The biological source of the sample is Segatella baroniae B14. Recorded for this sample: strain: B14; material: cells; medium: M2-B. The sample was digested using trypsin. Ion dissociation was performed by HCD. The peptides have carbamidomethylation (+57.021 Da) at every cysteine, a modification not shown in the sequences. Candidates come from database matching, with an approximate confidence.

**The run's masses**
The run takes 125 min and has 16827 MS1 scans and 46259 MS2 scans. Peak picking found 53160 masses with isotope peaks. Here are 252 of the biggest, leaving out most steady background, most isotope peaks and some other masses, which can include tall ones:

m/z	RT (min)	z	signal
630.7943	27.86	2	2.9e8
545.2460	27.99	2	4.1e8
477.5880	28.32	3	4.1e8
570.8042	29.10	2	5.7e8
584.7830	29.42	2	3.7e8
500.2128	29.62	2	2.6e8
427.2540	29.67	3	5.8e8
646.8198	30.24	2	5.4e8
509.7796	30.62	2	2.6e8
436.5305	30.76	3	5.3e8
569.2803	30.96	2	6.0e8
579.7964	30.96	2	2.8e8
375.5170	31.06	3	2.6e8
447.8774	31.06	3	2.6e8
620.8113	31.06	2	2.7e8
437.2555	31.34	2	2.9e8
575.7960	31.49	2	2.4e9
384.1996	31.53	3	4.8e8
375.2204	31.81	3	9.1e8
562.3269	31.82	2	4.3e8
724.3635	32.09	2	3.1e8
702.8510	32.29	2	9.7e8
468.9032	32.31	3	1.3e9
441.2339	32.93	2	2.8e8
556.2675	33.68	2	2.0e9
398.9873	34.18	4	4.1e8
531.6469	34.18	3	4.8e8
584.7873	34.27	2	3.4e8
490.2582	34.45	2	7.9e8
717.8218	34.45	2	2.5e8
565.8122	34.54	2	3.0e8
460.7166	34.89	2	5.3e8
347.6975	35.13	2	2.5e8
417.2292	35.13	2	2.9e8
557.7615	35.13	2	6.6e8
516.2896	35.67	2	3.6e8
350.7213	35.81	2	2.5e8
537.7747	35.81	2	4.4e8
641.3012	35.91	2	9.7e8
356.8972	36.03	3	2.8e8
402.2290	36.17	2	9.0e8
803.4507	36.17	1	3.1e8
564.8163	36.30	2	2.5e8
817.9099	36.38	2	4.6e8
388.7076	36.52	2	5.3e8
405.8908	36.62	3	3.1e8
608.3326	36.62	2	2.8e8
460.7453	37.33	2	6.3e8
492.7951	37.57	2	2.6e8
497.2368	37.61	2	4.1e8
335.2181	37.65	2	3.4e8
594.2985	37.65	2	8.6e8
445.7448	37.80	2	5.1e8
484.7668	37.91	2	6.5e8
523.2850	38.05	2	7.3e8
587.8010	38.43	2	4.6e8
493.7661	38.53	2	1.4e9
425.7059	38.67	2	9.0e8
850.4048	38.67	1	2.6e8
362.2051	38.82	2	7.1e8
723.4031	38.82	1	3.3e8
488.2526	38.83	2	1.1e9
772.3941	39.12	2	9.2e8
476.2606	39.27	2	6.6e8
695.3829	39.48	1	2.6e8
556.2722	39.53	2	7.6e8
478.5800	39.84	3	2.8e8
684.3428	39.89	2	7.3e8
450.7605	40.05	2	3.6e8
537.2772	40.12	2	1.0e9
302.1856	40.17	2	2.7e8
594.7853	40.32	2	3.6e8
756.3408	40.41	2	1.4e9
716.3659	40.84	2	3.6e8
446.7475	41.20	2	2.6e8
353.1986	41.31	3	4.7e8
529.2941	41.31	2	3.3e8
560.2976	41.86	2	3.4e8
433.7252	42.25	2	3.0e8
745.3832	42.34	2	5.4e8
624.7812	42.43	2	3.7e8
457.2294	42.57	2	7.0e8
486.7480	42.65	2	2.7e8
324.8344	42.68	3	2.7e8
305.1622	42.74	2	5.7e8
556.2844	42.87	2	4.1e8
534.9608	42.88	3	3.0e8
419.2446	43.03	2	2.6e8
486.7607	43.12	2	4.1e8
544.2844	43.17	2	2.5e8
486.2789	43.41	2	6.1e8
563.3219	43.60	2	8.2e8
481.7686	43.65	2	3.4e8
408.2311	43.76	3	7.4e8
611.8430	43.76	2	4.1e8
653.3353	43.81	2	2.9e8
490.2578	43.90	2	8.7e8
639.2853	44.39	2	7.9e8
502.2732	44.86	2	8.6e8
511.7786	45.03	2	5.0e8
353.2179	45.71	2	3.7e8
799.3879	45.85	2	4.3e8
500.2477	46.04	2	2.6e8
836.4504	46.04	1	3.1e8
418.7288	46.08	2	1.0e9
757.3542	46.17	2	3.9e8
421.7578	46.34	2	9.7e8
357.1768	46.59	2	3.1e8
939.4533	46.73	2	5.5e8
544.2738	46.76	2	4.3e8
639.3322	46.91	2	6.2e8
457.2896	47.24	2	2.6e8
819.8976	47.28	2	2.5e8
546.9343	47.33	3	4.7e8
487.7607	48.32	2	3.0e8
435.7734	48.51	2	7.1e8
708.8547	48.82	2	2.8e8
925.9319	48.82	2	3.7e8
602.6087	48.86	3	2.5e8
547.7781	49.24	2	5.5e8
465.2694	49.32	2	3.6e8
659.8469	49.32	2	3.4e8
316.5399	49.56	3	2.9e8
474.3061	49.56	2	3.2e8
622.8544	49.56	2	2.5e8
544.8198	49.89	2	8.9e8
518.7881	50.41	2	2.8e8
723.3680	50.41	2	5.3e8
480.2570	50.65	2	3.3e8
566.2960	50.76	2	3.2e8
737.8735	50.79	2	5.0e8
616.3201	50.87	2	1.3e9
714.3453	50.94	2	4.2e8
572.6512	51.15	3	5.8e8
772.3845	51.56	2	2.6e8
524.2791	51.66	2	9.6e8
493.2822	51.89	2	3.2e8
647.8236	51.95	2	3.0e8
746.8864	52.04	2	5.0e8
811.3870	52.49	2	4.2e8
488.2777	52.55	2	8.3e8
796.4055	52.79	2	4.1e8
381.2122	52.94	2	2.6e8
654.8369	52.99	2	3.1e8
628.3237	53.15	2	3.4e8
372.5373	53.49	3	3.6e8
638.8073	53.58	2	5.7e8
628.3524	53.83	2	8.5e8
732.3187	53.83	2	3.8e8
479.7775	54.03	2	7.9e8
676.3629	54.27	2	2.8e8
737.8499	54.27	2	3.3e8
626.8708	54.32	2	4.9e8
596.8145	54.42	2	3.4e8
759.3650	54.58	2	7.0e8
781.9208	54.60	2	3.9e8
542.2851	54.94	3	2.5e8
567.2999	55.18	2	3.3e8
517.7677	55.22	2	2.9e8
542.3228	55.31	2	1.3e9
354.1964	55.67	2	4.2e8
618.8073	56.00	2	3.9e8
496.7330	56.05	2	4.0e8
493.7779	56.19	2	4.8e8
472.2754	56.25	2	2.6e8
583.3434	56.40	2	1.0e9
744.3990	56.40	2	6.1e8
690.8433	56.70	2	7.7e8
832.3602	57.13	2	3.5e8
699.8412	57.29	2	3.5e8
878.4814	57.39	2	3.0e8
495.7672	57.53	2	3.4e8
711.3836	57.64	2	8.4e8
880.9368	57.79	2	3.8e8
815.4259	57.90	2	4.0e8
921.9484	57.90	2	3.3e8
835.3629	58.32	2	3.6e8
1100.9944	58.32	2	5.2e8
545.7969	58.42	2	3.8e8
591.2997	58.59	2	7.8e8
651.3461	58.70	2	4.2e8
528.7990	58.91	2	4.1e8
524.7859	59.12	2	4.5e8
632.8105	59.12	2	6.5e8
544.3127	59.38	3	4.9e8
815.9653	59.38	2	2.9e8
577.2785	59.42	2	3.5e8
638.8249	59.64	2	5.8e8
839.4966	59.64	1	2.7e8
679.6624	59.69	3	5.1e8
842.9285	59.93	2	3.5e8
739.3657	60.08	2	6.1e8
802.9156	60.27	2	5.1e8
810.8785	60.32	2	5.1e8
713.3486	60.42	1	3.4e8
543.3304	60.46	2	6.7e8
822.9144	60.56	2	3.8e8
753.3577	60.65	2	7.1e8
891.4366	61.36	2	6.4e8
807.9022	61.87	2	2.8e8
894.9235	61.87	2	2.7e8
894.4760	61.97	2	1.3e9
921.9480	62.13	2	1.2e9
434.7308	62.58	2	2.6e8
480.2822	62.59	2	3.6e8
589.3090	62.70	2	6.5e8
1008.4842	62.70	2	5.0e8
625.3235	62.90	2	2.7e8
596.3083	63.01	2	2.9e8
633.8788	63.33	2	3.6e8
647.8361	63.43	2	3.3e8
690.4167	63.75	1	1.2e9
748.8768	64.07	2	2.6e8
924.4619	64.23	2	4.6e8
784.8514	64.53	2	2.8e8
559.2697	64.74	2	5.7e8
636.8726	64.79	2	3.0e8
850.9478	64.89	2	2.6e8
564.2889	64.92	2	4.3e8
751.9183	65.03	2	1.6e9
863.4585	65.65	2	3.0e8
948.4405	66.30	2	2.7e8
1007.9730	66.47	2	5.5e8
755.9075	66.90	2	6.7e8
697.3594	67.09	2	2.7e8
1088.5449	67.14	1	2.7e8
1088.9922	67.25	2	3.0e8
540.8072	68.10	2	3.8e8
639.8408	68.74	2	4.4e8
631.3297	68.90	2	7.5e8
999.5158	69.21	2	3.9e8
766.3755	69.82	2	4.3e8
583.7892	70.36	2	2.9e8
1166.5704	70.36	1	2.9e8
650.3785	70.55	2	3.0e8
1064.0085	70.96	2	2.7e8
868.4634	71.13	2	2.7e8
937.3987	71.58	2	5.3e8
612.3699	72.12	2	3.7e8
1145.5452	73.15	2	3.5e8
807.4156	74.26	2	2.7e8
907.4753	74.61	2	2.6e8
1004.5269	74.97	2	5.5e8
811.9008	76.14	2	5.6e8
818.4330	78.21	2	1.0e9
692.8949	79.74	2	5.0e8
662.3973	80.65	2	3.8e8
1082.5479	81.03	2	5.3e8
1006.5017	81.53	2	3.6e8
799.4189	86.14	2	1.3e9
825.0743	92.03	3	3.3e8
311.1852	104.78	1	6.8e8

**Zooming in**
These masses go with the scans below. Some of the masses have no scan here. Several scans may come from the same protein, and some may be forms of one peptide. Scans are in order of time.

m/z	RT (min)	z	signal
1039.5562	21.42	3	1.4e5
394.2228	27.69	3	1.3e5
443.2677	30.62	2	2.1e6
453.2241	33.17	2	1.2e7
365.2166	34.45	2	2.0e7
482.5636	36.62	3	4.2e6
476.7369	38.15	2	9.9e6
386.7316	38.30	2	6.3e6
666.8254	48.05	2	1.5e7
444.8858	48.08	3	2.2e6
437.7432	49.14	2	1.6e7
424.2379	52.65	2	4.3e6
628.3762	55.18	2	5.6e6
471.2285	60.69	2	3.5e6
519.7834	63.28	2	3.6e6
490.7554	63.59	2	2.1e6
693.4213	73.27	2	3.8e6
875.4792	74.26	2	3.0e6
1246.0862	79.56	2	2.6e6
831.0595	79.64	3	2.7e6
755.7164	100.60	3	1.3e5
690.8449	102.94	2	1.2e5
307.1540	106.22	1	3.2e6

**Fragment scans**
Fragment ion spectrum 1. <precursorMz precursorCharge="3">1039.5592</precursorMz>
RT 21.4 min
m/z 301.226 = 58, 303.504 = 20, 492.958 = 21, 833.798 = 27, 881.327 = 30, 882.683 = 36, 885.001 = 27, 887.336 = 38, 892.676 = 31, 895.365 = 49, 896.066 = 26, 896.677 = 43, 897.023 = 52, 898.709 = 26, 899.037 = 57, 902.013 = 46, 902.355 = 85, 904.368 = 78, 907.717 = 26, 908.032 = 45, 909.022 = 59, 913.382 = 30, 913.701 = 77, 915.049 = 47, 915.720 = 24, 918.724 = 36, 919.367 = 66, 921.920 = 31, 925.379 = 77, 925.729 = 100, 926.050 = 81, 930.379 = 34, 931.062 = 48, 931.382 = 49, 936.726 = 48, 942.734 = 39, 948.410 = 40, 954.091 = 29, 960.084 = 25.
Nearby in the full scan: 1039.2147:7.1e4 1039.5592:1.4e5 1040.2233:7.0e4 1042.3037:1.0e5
Best hit: unassigned

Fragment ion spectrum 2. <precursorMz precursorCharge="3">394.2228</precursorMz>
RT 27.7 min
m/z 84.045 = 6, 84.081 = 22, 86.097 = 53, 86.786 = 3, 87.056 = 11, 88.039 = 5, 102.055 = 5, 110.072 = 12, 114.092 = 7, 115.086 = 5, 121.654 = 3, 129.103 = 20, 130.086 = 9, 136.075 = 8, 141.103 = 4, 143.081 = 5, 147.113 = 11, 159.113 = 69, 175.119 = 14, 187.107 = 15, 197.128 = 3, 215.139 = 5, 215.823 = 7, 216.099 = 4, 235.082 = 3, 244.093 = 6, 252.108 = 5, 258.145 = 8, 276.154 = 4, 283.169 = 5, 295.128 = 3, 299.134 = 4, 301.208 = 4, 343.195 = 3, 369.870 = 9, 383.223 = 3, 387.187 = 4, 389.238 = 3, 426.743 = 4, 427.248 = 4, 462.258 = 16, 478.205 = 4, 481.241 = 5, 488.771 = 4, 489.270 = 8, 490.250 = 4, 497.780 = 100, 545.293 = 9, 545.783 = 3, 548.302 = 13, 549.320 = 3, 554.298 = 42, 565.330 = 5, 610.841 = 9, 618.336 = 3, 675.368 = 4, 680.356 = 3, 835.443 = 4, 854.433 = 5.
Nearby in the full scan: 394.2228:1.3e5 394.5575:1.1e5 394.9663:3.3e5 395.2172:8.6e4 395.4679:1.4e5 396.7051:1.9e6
Best hit: SVAASSLPHRR
Match confidence: high
Could also be: none close
From: Endoglucanase 1 (PBR_1254, D8DTK3, Segatella baroniae)
Labelled peaks:
175.119	y(1)
565.330	y(4)
283.169	y(4)²⁺
383.223	y(6)²⁺
426.743	y(7)²⁺
462.258	y(8)²⁺
497.780	y(9)²⁺
187.107	b(2)
258.145	b(3)
548.302	y(4)-NH3
488.771	y(9)-H2O²⁺
489.270	y(9)-NH3²⁺
159.113	a(2)
115.086	int AA-CO
143.081	int AA
86.097	immonium L/I
110.072	immonium H
427.248	y(7)²⁺ 13C

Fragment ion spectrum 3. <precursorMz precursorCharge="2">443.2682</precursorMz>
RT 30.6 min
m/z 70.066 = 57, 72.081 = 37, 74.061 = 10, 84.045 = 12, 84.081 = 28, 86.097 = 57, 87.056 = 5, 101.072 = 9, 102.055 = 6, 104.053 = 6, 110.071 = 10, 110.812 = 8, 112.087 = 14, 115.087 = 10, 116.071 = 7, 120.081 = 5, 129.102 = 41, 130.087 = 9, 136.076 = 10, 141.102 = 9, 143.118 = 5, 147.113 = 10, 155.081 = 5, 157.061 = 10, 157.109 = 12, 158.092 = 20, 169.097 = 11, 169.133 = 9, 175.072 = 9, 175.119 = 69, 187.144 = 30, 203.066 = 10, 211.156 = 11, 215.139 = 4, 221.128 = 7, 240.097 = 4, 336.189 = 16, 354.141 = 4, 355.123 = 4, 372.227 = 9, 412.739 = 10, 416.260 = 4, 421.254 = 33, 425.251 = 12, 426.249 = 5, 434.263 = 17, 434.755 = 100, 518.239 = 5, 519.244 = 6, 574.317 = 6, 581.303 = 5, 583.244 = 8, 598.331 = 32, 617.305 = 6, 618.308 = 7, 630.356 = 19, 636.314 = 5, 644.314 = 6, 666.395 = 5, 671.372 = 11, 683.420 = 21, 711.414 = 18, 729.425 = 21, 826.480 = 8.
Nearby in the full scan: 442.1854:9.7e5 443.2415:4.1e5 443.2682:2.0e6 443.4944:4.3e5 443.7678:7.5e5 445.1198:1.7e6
Best hit: RVSTPGLR
Match confidence: medium
Could also be: none close
From: Small ribosomal subunit protein uS8 (rpsH, D8E047, Segatella baroniae), if the peptide is right
Labelled peaks:
175.119	y(1)
630.356	y(6)
729.425	y(7)
598.331	b(6)
711.414	b(7)
157.109	y(1)-H2O
158.092	y(1)-NH3
425.251	y(4)-NH3
426.249	b(4)-H2O
581.303	b(6)-NH3
683.420	a(7)
434.263	parent-H2O²⁺
434.755	parent-NH3²⁺
155.081	int PG
70.066	immonium P
72.081	immonium V
74.061	immonium T
86.097	immonium L/I
112.087	immonium R-NH3

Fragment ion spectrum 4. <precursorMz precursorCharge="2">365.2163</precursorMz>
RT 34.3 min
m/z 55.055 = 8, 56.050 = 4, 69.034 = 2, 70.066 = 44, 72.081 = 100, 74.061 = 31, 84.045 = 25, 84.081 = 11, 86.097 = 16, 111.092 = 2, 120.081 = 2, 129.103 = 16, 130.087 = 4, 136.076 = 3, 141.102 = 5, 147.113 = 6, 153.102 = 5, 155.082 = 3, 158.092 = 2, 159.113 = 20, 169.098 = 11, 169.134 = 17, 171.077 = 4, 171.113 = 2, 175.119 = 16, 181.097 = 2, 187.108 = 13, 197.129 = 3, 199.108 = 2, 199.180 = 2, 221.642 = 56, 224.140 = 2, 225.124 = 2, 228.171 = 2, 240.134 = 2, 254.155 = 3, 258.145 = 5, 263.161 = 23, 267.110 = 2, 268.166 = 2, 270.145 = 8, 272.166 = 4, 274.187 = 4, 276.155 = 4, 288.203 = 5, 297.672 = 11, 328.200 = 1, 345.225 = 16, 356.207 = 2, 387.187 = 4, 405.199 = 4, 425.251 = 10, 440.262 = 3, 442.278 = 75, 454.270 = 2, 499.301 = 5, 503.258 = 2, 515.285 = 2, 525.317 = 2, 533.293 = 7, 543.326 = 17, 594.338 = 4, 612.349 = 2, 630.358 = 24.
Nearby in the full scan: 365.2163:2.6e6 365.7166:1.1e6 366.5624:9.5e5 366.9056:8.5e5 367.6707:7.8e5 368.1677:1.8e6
Best hit: VSTPGLR
Match confidence: high
Could also be: none close
From: Small ribosomal subunit protein uS8 (rpsH, D8E047, Segatella baroniae)
Labelled peaks:
175.119	y(1)
288.203	y(2)
345.225	y(3)
442.278	y(4)
221.642	y(4)²⁺
543.326	y(5)
272.166	y(5)²⁺
630.358	y(6)
187.108	b(2)
158.092	y(1)-NH3
328.200	y(3)-NH3
425.251	y(4)-NH3
525.317	y(5)-H2O
263.161	y(5)-H2O²⁺
612.349	y(6)-H2O
169.098	b(2)-H2O
270.145	b(3)-H2O
159.113	a(2)
155.082	int PG
171.113	int GL
181.097	int TP-H2O
199.108	int TP
268.166	int PGL
70.066	immonium P
72.081	immonium V
74.061	immonium T
86.097	immonium L/I

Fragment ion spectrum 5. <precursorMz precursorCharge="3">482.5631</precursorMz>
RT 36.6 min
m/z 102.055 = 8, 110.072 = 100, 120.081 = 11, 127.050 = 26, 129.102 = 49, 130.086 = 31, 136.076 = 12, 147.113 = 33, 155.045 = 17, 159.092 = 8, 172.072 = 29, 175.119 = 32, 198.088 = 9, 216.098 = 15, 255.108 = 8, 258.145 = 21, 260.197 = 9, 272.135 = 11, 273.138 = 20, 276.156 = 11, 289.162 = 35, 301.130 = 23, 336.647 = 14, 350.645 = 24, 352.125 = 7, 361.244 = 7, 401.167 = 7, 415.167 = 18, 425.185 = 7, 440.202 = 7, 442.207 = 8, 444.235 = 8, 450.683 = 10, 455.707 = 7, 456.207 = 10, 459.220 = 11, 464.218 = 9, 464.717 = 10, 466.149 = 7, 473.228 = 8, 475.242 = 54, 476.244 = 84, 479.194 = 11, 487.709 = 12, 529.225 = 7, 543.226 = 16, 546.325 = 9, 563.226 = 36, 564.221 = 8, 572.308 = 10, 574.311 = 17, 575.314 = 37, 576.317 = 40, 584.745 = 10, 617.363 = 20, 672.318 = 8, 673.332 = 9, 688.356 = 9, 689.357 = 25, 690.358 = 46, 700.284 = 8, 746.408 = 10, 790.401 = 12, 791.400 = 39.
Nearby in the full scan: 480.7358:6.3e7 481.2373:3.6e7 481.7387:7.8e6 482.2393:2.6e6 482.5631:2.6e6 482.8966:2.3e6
Best hit: HYFDHEAGQTLK
Match confidence: high
Could also be: none close
From: Uncharacterized protein (PBR_0373, D8DY24, Segatella baroniae)
Labelled peaks:
147.113	y(1)
260.197	y(2)
361.244	y(3)
546.325	y(5)
617.363	y(6)
746.408	y(7)
301.130	b(2)
563.226	b(4)
700.284	b(5)
350.645	b(5)²⁺
415.167	b(6)²⁺
450.683	b(7)²⁺
479.194	b(8)²⁺
543.226	b(9)²⁺
129.102	y(1)-H2O
130.086	y(1)-NH3
584.745	b(10)-H2O²⁺
273.138	a(2)
102.055	immonium E
110.072	immonium H
120.081	immonium F
136.076	immonium Y

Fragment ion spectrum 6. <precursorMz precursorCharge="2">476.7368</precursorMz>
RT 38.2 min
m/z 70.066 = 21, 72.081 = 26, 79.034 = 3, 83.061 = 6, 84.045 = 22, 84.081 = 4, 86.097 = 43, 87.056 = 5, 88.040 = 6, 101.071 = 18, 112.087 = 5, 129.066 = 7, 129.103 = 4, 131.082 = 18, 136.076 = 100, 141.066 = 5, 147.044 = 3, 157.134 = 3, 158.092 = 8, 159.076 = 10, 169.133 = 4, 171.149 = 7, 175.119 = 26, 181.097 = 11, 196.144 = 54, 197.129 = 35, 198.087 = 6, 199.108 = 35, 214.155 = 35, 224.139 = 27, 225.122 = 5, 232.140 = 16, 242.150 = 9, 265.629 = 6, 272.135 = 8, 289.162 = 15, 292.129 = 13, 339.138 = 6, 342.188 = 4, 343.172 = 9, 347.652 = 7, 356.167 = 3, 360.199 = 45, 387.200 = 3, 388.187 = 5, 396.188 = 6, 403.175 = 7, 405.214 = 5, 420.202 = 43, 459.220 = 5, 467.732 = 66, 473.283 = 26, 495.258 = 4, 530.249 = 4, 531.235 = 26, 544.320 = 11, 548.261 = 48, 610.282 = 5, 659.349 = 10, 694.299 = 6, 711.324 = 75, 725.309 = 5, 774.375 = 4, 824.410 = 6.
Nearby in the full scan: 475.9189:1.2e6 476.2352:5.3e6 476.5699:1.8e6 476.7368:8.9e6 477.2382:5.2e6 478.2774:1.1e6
Best hit: QLYQMNR
Match confidence: high
Could also be: none close
From: Uncharacterized protein (PBR_0373, D8DY24, Segatella baroniae)
Labelled peaks:
175.119	y(1)
289.162	y(2)
420.202	y(3)
548.261	y(4)
711.324	y(5)
356.167	y(5)²⁺
824.410	y(6)
242.150	b(2)
405.214	b(3)
158.092	y(1)-NH3
272.135	y(2)-NH3
403.175	y(3)-NH3
530.249	y(4)-H2O
531.235	y(4)-NH3
694.299	y(5)-NH3
347.652	y(5)-NH3²⁺
224.139	b(2)-H2O
225.122	b(2)-NH3
387.200	b(3)-H2O
388.187	b(3)-NH3
101.071	a(1)
214.155	a(2)
467.732	parent-H2O²⁺
292.129	int YQ
84.045	immonium Q-NH3
86.097	immonium L/I
87.056	immonium N
112.087	immonium R-NH3
136.076	immonium Y

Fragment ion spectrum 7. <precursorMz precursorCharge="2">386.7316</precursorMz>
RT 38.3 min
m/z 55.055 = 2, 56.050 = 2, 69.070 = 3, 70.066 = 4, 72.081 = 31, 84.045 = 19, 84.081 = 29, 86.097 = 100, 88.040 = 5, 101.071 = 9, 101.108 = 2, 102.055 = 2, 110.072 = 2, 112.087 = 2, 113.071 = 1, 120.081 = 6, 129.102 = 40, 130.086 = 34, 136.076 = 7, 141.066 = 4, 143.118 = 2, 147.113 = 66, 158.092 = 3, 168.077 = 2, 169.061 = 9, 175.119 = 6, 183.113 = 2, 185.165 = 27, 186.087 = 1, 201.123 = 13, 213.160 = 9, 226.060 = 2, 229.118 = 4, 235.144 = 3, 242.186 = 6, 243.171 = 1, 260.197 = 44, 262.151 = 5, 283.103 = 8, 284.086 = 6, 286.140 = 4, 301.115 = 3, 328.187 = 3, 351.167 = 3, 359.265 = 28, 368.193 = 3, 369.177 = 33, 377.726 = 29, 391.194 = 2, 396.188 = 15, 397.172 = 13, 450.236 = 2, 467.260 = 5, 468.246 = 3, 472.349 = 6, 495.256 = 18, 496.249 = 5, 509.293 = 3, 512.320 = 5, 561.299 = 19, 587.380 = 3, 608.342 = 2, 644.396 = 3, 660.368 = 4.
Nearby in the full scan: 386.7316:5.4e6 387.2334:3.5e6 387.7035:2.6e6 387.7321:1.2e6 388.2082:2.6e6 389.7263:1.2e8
Best hit: QGDIVLK
Match confidence: high
Could also be: none close
From: Uncharacterized protein (PBR_0373, D8DY24, Segatella baroniae)
Labelled peaks:
147.113	y(1)
260.197	y(2)
359.265	y(3)
472.349	y(4)
587.380	y(5)
644.396	y(6)
186.087	b(2)
301.115	b(3)
129.102	y(1)-H2O
130.086	y(1)-NH3
242.186	y(2)-H2O
243.171	y(2)-NH3
168.077	b(2)-H2O
169.061	b(2)-NH3
283.103	b(3)-H2O
284.086	b(3)-NH3
396.188	b(4)-H2O
397.172	b(4)-NH3
495.256	b(5)-H2O
608.342	b(6)-H2O
101.071	a(1)
158.092	a(2)
377.726	parent-H2O²⁺
185.165	int IV-CO
201.123	int DI-CO
213.160	int IV
229.118	int DI
286.140	int GDI
328.187	int DIV
72.081	immonium V
84.045	immonium Q-NH3
84.081	immonium K-NH3
86.097	immonium L/I
88.040	immonium D
101.108	immonium K

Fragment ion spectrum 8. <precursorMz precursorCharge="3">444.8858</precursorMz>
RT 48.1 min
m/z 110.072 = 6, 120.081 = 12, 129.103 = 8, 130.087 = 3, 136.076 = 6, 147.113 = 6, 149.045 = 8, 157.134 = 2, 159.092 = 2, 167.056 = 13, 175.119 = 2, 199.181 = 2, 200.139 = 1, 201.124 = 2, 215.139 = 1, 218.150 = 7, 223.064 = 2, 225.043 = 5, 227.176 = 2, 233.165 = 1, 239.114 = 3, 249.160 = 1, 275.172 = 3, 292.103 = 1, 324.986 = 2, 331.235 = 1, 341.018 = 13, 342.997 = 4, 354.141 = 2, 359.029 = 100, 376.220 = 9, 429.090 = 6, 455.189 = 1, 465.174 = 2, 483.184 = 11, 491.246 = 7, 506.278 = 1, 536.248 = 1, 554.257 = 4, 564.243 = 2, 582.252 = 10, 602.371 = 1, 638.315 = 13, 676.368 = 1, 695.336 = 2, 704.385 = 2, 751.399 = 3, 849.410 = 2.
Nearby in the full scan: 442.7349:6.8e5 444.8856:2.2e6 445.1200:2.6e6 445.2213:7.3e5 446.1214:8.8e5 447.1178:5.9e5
Best hit: HTDEVLFDTGAK
Match confidence: high
Could also be: none close
From: Uncharacterized protein (PBR_0373, D8DY24, Segatella baroniae)
Labelled peaks:
147.113	y(1)
218.150	y(2)
275.172	y(3)
376.220	y(4)
491.246	y(5)
638.315	y(6)
751.399	y(7)
239.114	b(2)
354.141	b(3)
483.184	b(4)
582.252	b(5)
695.336	b(6)
129.103	y(1)-H2O
130.087	y(1)-NH3
200.139	y(2)-H2O
201.124	y(2)-NH3
465.174	b(4)-H2O
564.243	b(5)-H2O
455.189	a(4)
554.257	a(5)
110.072	immonium H
120.081	immonium F

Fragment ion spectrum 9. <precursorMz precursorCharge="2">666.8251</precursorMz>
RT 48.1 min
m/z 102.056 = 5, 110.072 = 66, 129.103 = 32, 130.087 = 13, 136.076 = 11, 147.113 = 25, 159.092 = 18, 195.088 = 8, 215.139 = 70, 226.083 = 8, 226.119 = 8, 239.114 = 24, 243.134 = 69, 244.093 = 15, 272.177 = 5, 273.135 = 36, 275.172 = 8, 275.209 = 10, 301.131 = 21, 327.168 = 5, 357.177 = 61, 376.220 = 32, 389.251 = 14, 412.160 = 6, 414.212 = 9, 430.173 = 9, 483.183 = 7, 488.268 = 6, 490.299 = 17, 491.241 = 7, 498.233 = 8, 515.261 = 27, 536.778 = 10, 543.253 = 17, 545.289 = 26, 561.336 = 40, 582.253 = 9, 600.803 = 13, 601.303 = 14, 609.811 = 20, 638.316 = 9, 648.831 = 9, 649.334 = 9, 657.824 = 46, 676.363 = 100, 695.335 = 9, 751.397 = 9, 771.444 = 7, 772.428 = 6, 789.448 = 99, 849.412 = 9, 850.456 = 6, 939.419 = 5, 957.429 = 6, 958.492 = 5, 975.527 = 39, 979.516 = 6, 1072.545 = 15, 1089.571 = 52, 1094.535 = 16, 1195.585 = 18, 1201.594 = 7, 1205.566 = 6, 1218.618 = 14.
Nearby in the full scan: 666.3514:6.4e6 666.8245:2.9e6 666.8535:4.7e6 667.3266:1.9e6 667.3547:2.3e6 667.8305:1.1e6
The same neutral mass as scan 8, at another charge and at about the same time. The peaks in common include that scan's b(5), b(6), y(1), y(3), y(4), y(5), y(6) and y(7).
Best hit: HTDEVLFDTGAK
Match confidence: high
Could also be: none close
From: Uncharacterized protein (PBR_0373, D8DY24, Segatella baroniae)
Labelled peaks:
147.113	y(1)
275.172	y(3)
376.220	y(4)
491.241	y(5)
638.316	y(6)
751.397	y(7)
979.516	y(9)
1094.535	y(10)
1195.585	y(11)
239.114	b(2)
483.183	b(4)
582.253	b(5)
695.335	b(6)
957.429	b(8)
129.103	y(1)-H2O
130.087	y(1)-NH3
939.419	b(8)-H2O
657.824	parent-H2O²⁺
102.056	immonium E
110.072	immonium H
Apparently also in the isolation window: IENWIDATNKK (2+), giving b(2) 243.134, y(2) 275.209, b(3) 357.177, y(3) 389.251, y(4) 490.299, b(4) 543.253, y(5) 561.336, y(6) 676.363, y(7) 789.448, y(8) 975.527, y(9) 1089.571, y(10) 1218.618

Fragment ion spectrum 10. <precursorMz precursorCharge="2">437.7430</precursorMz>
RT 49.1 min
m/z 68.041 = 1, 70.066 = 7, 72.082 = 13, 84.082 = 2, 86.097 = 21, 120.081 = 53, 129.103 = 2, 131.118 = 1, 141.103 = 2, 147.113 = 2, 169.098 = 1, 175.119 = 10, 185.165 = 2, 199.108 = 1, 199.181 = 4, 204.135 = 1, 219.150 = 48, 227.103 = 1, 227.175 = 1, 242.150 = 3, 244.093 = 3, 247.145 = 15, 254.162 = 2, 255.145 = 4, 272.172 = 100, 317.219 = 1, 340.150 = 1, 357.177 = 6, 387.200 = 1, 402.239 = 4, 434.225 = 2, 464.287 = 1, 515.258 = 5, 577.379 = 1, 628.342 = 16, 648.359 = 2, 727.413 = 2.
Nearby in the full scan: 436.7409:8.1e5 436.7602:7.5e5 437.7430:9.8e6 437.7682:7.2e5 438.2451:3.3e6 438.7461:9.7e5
Best hit: FVLQDPR
Match confidence: high
Could also be: none close
From: Uncharacterized protein (PBR_0373, D8DY24, Segatella baroniae)
Labelled peaks:
175.119	y(1)
272.172	y(2)
387.200	y(3)
515.258	y(4)
628.342	y(5)
727.413	y(6)
247.145	b(2)
254.162	y(2)-H2O
255.145	y(2)-NH3
219.150	a(2)
242.150	int LQ
244.093	int QD
357.177	int LQD
70.066	immonium P
72.082	immonium V
86.097	immonium L/I
120.081	immonium F

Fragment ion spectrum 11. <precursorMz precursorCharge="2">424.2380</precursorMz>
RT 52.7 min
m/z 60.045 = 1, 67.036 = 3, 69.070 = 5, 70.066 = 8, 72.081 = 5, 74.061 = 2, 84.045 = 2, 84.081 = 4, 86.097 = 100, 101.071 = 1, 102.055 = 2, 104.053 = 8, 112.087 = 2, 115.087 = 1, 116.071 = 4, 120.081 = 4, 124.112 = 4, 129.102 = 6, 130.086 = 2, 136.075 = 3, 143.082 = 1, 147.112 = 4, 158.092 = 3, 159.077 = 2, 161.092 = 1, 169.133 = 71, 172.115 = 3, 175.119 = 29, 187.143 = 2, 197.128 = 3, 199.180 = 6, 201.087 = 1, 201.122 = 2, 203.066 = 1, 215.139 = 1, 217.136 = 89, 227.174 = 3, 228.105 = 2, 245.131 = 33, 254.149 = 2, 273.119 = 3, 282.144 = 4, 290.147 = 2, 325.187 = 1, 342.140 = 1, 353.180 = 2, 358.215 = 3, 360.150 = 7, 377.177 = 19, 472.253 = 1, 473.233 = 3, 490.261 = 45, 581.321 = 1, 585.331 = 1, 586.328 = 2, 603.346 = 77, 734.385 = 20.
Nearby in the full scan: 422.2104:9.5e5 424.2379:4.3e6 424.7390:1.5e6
Best hit: IMILSDR
Match confidence: high
Could also be: none close
From: Uncharacterized protein (PBR_0373, D8DY24, Segatella baroniae)
Labelled peaks:
175.119	y(1)
290.147	y(2)
377.177	y(3)
490.261	y(4)
603.346	y(5)
734.385	y(6)
245.131	b(2)
358.215	b(3)
158.092	y(1)-NH3
273.119	y(2)-NH3
360.150	y(3)-NH3
472.253	y(4)-H2O
473.233	y(4)-NH3
585.331	y(5)-H2O
217.136	a(2)
199.180	int IL-CO
201.122	int LS
203.066	int SD
227.174	int IL
60.045	immonium S
86.097	immonium L/I
104.053	immonium M
112.087	immonium R-NH3

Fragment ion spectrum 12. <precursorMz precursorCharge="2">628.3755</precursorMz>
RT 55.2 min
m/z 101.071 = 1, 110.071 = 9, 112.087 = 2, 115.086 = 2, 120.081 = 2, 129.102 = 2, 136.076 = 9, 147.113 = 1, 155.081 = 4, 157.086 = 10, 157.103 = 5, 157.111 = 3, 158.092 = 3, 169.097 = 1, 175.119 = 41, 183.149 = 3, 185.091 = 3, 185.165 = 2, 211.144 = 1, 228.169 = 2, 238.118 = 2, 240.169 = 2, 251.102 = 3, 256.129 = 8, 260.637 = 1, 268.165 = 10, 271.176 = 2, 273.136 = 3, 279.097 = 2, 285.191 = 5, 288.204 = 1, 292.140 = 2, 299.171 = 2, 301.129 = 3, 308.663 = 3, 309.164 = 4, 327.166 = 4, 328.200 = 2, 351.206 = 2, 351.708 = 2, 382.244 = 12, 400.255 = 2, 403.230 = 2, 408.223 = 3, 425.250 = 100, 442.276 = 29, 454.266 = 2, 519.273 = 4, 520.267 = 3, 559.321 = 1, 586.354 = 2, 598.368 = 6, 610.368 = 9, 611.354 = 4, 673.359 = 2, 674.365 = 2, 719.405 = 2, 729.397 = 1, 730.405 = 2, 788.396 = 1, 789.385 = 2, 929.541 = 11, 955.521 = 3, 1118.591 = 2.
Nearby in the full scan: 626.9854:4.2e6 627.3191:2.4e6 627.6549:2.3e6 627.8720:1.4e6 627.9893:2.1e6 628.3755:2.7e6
Best hit: unassigned

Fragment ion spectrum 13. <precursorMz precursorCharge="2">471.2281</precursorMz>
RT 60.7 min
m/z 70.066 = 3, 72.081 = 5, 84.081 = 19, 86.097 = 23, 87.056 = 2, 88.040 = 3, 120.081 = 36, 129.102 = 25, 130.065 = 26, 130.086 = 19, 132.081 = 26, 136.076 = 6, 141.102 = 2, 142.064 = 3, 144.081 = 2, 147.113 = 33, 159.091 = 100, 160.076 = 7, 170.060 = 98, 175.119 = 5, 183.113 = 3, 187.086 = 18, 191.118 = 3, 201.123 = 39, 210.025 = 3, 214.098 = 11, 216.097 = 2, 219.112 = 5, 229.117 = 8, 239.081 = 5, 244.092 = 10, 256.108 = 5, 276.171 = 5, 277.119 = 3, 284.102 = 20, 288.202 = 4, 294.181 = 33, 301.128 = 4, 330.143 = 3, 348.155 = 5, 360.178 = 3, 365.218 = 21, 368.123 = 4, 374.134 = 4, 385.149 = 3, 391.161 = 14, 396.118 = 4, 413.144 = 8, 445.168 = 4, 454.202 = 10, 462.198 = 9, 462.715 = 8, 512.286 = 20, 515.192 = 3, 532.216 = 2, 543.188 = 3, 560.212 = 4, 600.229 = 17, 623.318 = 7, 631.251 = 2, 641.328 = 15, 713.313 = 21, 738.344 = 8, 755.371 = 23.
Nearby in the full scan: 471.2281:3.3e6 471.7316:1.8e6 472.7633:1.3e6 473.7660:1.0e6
Best hit: WNEFAFK
Match confidence: high
Could also be: none close
From: Uncharacterized protein (PBR_0373, D8DY24, Segatella baroniae)
Labelled peaks:
147.113	y(1)
294.181	y(2)
365.218	y(3)
512.286	y(4)
641.328	y(5)
755.371	y(6)
301.128	b(2)
129.102	y(1)-H2O
130.086	y(1)-NH3
276.171	y(2)-H2O
623.318	y(5)-H2O
738.344	y(6)-NH3
284.102	b(2)-NH3
413.144	b(3)-NH3
560.212	b(4)-NH3
631.251	b(5)-NH3
462.715	parent-NH3²⁺
191.118	int FA-CO
216.097	int NE-CO
219.112	int FA
244.092	int NE
277.119	int EF
330.143	int EFA-H2O
348.155	int EFA
391.161	int NEF
462.198	int NEFA
84.081	immonium K-NH3
87.056	immonium N
120.081	immonium F
159.091	immonium W

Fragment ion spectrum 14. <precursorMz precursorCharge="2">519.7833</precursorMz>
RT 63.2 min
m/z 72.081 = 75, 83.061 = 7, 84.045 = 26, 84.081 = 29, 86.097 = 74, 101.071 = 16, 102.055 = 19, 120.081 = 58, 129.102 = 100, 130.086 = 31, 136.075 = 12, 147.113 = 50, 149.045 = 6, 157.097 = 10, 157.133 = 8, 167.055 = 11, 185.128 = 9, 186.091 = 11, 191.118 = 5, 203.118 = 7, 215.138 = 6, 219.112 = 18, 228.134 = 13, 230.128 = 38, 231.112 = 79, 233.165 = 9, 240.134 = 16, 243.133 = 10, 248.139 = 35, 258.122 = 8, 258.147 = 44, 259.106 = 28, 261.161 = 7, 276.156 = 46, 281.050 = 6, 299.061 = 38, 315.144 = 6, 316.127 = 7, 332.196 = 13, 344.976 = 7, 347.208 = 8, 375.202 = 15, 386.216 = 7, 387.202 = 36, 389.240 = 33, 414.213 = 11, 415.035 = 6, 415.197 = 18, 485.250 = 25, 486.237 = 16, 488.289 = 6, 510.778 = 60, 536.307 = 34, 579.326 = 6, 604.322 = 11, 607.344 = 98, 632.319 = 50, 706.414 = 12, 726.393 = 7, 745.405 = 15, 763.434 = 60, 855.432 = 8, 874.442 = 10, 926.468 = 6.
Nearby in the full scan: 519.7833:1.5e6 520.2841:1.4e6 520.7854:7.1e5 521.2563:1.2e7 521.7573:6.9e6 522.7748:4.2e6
Best hit: QFGVAFIEK
Match confidence: high
Could also be: none close
From: Uncharacterized protein (PBR_0373, D8DY24, Segatella baroniae)
Labelled peaks:
147.113	y(1)
276.156	y(2)
389.240	y(3)
536.307	y(4)
607.344	y(5)
706.414	y(6)
763.434	y(7)
129.102	y(1)-H2O
130.086	y(1)-NH3
258.147	y(2)-H2O
258.122	b(2)-H2O
259.106	b(2)-NH3
315.144	b(3)-H2O
316.127	b(3)-NH3
414.213	b(4)-H2O
415.197	b(4)-NH3
485.250	b(5)-H2O
486.237	b(5)-NH3
632.319	b(6)-H2O
745.405	b(7)-H2O
874.442	b(8)-H2O
101.071	a(1)
248.139	a(2)
510.778	parent-H2O²⁺
157.097	int GV
191.118	int AF-CO
215.138	int IE-CO
219.112	int AF
228.134	int GVA
233.165	int FI-CO
243.133	int IE
261.161	int FI
332.196	int AFI
375.202	int FGVA
72.081	immonium V
84.045	immonium E-H2O
84.081	immonium K-NH3
86.097	immonium L/I
102.055	immonium E
120.081	immonium F
Apparently also in the isolation window: IAEFGTVFR (2+), giving b(2) 185.128, y(5) 579.326, y(6) 726.393, y(7) 855.432, y(8) 926.468

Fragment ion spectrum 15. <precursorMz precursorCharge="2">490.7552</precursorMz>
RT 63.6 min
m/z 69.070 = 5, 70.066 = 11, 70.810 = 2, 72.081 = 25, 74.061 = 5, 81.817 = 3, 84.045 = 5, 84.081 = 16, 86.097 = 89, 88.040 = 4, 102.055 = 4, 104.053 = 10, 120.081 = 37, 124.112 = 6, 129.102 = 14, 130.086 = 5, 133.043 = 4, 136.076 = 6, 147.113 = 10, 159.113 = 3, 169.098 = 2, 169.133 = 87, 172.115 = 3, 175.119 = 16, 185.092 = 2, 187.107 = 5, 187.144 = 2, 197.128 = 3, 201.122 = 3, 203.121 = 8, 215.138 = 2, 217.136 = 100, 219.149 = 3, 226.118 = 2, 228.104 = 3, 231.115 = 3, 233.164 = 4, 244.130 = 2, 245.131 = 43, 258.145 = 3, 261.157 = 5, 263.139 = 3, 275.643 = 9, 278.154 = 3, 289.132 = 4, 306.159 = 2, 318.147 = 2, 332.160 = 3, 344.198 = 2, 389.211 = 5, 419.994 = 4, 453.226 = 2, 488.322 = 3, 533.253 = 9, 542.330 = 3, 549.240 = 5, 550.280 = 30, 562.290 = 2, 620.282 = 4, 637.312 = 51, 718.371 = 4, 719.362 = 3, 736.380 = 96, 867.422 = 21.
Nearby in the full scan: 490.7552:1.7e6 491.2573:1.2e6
Best hit: IMVSPFMR
Match confidence: high
Could also be: none close
From: Uncharacterized protein (PBR_0373, D8DY24, Segatella baroniae)
Labelled peaks:
175.119	y(1)
306.159	y(2)
453.226	y(3)
550.280	y(4)
275.643	y(4)²⁺
637.312	y(5)
736.380	y(6)
867.422	y(7)
245.131	b(2)
344.198	b(3)
289.132	y(2)-NH3
533.253	y(4)-NH3
620.282	y(5)-NH3
718.371	y(6)-H2O
217.136	a(2)
159.113	int VS-CO
169.098	int VS-H2O
185.092	int SP
187.107	int VS
203.121	int MV-CO
231.115	int MV
318.147	int MVS
332.160	int SPF
70.066	immonium P
72.081	immonium V
86.097	immonium L/I
104.053	immonium M
120.081	immonium F

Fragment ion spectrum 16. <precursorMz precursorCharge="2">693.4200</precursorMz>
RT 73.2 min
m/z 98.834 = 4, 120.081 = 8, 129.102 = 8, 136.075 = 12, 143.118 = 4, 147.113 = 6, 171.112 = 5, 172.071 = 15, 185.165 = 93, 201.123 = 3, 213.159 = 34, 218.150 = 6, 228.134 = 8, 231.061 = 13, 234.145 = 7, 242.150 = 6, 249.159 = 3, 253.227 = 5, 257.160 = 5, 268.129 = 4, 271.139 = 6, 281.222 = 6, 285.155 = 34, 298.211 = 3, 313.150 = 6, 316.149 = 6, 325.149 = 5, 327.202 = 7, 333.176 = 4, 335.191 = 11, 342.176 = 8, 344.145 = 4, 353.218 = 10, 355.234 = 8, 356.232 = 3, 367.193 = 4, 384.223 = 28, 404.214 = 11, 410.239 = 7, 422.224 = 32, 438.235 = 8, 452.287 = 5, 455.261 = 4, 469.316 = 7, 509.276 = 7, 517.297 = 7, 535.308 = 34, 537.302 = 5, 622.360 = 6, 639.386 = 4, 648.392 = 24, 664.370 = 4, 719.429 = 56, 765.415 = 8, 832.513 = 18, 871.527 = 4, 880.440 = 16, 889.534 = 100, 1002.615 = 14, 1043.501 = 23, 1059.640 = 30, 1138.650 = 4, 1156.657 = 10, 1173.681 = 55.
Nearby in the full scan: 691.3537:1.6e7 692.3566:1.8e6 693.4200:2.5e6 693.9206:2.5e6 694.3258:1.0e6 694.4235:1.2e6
Best hit: VINGLGIAILSTSK
Match confidence: high
Could also be: none close
From: Small ribosomal subunit protein uS8 (rpsH, D8E047, Segatella baroniae)
Labelled peaks:
147.113	y(1)
234.145	y(2)
335.191	y(3)
422.224	y(4)
535.308	y(5)
648.392	y(6)
719.429	y(7)
832.513	y(8)
889.534	y(9)
1002.615	y(10)
1059.640	y(11)
1173.681	y(12)
213.159	b(2)
327.202	b(3)
384.223	b(4)
129.102	y(1)-H2O
404.214	y(4)-H2O
517.297	y(5)-H2O
871.527	y(9)-H2O
1156.657	y(12)-NH3
367.193	b(4)-NH3
537.302	b(6)-NH3
185.165	a(2)
356.232	a(4)
143.118	int GL-CO
171.112	int GL
172.071	int NG
201.123	int LS
228.134	int IN
242.150	int GIA
285.155	int ING
298.211	int IAI
342.176	int NGLG
355.234	int LGIA

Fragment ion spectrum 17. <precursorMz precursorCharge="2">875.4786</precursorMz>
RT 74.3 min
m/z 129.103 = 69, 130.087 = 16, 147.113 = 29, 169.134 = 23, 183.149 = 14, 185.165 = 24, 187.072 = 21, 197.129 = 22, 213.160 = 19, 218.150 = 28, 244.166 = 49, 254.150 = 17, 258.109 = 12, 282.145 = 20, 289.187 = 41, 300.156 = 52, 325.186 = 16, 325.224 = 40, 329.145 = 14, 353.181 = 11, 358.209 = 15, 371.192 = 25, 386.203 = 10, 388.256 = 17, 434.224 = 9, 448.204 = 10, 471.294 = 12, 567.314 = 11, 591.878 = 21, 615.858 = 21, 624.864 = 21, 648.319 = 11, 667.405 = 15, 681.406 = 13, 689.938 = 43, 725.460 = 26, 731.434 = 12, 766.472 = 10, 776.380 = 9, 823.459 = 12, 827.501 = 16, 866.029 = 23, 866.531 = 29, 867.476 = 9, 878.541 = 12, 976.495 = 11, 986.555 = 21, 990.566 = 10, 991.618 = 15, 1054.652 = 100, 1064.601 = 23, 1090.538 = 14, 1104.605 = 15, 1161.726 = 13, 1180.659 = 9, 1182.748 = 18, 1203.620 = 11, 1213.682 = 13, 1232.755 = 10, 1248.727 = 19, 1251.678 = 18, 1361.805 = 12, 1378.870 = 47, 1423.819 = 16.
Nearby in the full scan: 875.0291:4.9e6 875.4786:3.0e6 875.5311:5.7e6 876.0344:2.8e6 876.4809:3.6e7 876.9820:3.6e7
Best hit: IGSQLFNYGSIVINPK
Match confidence: fairly high
Could also be: none close
From: Uncharacterized protein (PBR_0373, D8DY24, Segatella baroniae)
Labelled peaks:
147.113	y(1)
244.166	y(2)
358.209	y(3)
471.294	y(4)
827.501	y(8)
990.566	y(9)
1104.605	y(10)
1251.678	y(11)
386.203	b(4)
129.103	y(1)-H2O
130.087	y(1)-NH3
Apparently also in the isolation window: EGIAPVKPILTELVAAK (2+), giving b(2) 187.072, y(2) 218.150, y(3) 289.187, b(3) 300.156, b(4) 371.192, y(4) 388.256, b(6) 567.314, y(7) 731.434, y(10) 1054.652, y(11) 1182.748, b(12) 1248.727, b(13) 1361.805, y(13) 1378.870

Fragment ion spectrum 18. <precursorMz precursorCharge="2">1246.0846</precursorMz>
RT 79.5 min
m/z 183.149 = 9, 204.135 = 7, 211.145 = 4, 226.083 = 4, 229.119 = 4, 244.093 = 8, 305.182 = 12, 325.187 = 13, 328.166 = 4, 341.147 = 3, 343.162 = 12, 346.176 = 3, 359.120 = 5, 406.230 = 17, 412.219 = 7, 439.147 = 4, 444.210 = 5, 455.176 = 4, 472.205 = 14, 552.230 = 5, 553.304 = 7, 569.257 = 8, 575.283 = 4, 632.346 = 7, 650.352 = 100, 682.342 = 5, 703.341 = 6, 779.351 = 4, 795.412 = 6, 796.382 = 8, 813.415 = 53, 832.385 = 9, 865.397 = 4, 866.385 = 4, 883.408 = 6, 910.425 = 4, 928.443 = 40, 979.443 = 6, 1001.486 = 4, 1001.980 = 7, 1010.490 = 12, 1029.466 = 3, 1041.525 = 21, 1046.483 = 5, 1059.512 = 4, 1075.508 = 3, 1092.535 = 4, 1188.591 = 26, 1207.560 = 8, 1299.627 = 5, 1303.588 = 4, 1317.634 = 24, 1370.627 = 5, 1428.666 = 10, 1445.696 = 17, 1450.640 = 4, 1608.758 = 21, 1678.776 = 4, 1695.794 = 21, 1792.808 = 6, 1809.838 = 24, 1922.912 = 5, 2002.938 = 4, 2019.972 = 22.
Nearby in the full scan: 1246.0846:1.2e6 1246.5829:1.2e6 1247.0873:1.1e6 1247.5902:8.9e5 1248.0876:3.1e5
Best hit: IDNEPINSYQEFIDYPFTTGK
Match confidence: high
Could also be: none close
From: Uncharacterized protein (PBR_0373, D8DY24, Segatella baroniae)
Labelled peaks:
204.135	y(2)
305.182	y(3)
406.230	y(4)
553.304	y(5)
650.352	y(6)
813.415	y(7)
928.443	y(8)
1041.525	y(9)
1188.591	y(10)
1317.634	y(11)
1445.696	y(12)
1608.758	y(13)
1695.794	y(14)
1809.838	y(15)
1922.912	y(16)
2019.972	y(17)
1010.490	y(17)²⁺
229.119	b(2)
343.162	b(3)
472.205	b(4)
569.257	b(5)
682.342	b(6)
796.382	b(7)
883.408	b(8)
1046.483	b(9)
1303.588	b(11)
1450.640	b(12)
1678.776	b(14)
632.346	y(6)-H2O
795.412	y(7)-H2O
910.425	y(8)-H2O
1299.627	y(11)-H2O
1428.666	y(12)-NH3
1792.808	y(15)-NH3
2002.938	y(17)-NH3
1001.486	y(17)-H2O²⁺
1001.980	y(17)-NH3²⁺
455.176	b(4)-NH3
552.230	b(5)-NH3
779.351	b(7)-NH3
866.385	b(8)-NH3
444.210	a(4)
183.149	int PI-CO
211.145	int PI
226.083	int NE-H2O
244.093	int NE
325.187	int PIN
328.166	int PFT-H2O
341.147	int NEP
346.176	int PFT
359.120	int DNE
412.219	int PINS
575.283	int PINSY
703.341	int PINSYQ

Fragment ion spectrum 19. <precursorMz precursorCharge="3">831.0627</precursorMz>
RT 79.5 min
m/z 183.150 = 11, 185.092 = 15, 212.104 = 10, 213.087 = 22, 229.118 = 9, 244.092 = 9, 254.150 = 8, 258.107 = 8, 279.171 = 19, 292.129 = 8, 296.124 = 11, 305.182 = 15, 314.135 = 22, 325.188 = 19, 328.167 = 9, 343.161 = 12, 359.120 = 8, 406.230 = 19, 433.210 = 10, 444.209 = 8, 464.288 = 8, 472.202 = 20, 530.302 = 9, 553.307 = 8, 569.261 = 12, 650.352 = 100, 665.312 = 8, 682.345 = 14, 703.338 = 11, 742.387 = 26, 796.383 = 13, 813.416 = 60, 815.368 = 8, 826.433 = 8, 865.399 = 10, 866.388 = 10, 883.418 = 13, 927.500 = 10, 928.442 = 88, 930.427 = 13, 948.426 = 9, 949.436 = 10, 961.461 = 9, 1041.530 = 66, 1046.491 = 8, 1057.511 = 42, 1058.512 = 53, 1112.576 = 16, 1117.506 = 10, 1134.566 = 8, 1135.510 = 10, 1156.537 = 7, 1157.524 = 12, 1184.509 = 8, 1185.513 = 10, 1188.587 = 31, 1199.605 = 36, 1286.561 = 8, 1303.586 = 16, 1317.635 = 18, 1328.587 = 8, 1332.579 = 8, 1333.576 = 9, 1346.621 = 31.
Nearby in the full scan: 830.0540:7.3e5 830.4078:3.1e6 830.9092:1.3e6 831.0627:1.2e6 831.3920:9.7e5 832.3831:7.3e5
The same neutral mass as scan 18, in a different charge state and at about the same time. Shared peaks include that scan's y(4), y(5), y(6), y(7), y(8), y(9), y(10) and y(11).
Best hit: IDNEPINSYQEFIDYPFTTGK
Match confidence: high
Could also be: none close
From: Uncharacterized protein (PBR_0373, D8DY24, Segatella baroniae)
Labelled peaks:
305.182	y(3)
406.230	y(4)
553.307	y(5)
650.352	y(6)
813.416	y(7)
928.442	y(8)
1041.530	y(9)
1188.587	y(10)
1317.635	y(11)
229.118	b(2)
343.161	b(3)
472.202	b(4)
569.261	b(5)
682.345	b(6)
796.383	b(7)
883.418	b(8)
1046.491	b(9)
1303.586	b(11)
665.312	b(6)-NH3
865.399	b(8)-H2O
866.388	b(8)-NH3
1156.537	b(10)-H2O
1157.524	b(10)-NH3
1286.561	b(11)-NH3
444.209	a(4)
244.092	int NE
258.107	int QE
292.129	int YQ
325.188	int PIN
359.120	int DNE
703.338	int PINSYQ

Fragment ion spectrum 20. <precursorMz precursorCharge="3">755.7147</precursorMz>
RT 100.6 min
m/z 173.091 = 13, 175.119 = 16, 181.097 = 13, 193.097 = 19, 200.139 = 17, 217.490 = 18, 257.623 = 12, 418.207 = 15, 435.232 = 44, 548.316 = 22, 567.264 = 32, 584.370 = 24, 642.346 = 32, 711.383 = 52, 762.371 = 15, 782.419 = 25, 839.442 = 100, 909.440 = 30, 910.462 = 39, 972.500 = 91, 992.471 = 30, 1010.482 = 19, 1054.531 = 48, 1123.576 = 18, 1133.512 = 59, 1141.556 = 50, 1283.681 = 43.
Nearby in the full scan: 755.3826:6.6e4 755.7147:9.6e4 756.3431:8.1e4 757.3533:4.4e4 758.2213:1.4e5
Best hit: unidentified

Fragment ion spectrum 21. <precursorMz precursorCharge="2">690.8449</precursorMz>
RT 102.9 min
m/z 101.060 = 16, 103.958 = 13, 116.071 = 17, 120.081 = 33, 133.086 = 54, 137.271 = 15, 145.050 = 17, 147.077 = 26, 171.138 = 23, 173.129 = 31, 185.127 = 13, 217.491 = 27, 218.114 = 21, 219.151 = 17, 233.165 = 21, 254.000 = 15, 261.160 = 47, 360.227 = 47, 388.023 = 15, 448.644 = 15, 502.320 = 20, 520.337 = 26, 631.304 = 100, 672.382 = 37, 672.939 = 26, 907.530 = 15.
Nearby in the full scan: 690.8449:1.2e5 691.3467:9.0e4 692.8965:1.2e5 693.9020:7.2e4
Best hit: unassigned

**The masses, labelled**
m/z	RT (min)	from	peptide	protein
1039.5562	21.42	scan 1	unknown	-
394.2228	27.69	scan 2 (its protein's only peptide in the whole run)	SVAASSLPHRR	Endoglucanase 1 (D8DTK3) (rests on one peptide)
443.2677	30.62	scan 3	RVSTPGLR (uncertain)	rpsH, if the peptide is right
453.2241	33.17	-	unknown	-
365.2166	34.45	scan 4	VSTPGLR	rpsH
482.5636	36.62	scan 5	HYFDHEAGQTLK	Uncharacterized protein (D8DY24)
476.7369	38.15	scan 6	QLYQMNR	Uncharacterized protein (D8DY24)
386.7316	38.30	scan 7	QGDIVLK	Uncharacterized protein (D8DY24)
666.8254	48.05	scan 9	HTDEVLFDTGAK	Uncharacterized protein (D8DY24)
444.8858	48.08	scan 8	HTDEVLFDTGAK	Uncharacterized protein (D8DY24)
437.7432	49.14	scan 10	FVLQDPR	Uncharacterized protein (D8DY24)
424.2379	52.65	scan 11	IMILSDR	Uncharacterized protein (D8DY24)
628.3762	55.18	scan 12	unknown	-
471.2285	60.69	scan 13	WNEFAFK	Uncharacterized protein (D8DY24)
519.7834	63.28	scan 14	QFGVAFIEK	Uncharacterized protein (D8DY24)
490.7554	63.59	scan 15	IMVSPFMR	Uncharacterized protein (D8DY24)
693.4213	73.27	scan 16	VINGLGIAILSTSK	rpsH
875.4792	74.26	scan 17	IGSQLFNYGSIVINPK	Uncharacterized protein (D8DY24)
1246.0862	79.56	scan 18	IDNEPINSYQEFIDYPFTTGK	Uncharacterized protein (D8DY24)
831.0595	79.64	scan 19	IDNEPINSYQEFIDYPFTTGK	Uncharacterized protein (D8DY24)
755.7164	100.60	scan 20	unknown	-
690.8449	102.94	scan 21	unknown	-
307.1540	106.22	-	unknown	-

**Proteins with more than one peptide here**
- Scans 4 and 16: 2 peptides of Small ribosomal subunit protein uS8 (rpsH, D8E047, Segatella baroniae). These scans cover residues 79-85 and 96-109 of its 131 residues. Scan 3 may belong here too.
- Scans 5, 6, 7, 8, 9, 10, 11, 13, 14, 15, 17, 18 and 19: 11 peptides of Uncharacterized protein (PBR_0373, D8DY24, Segatella baroniae). These scans cover residues 154-160, 162-173, 183-209, 257-263, 276-291, 312-320, 342-369 and 373-379 of its 389 residues.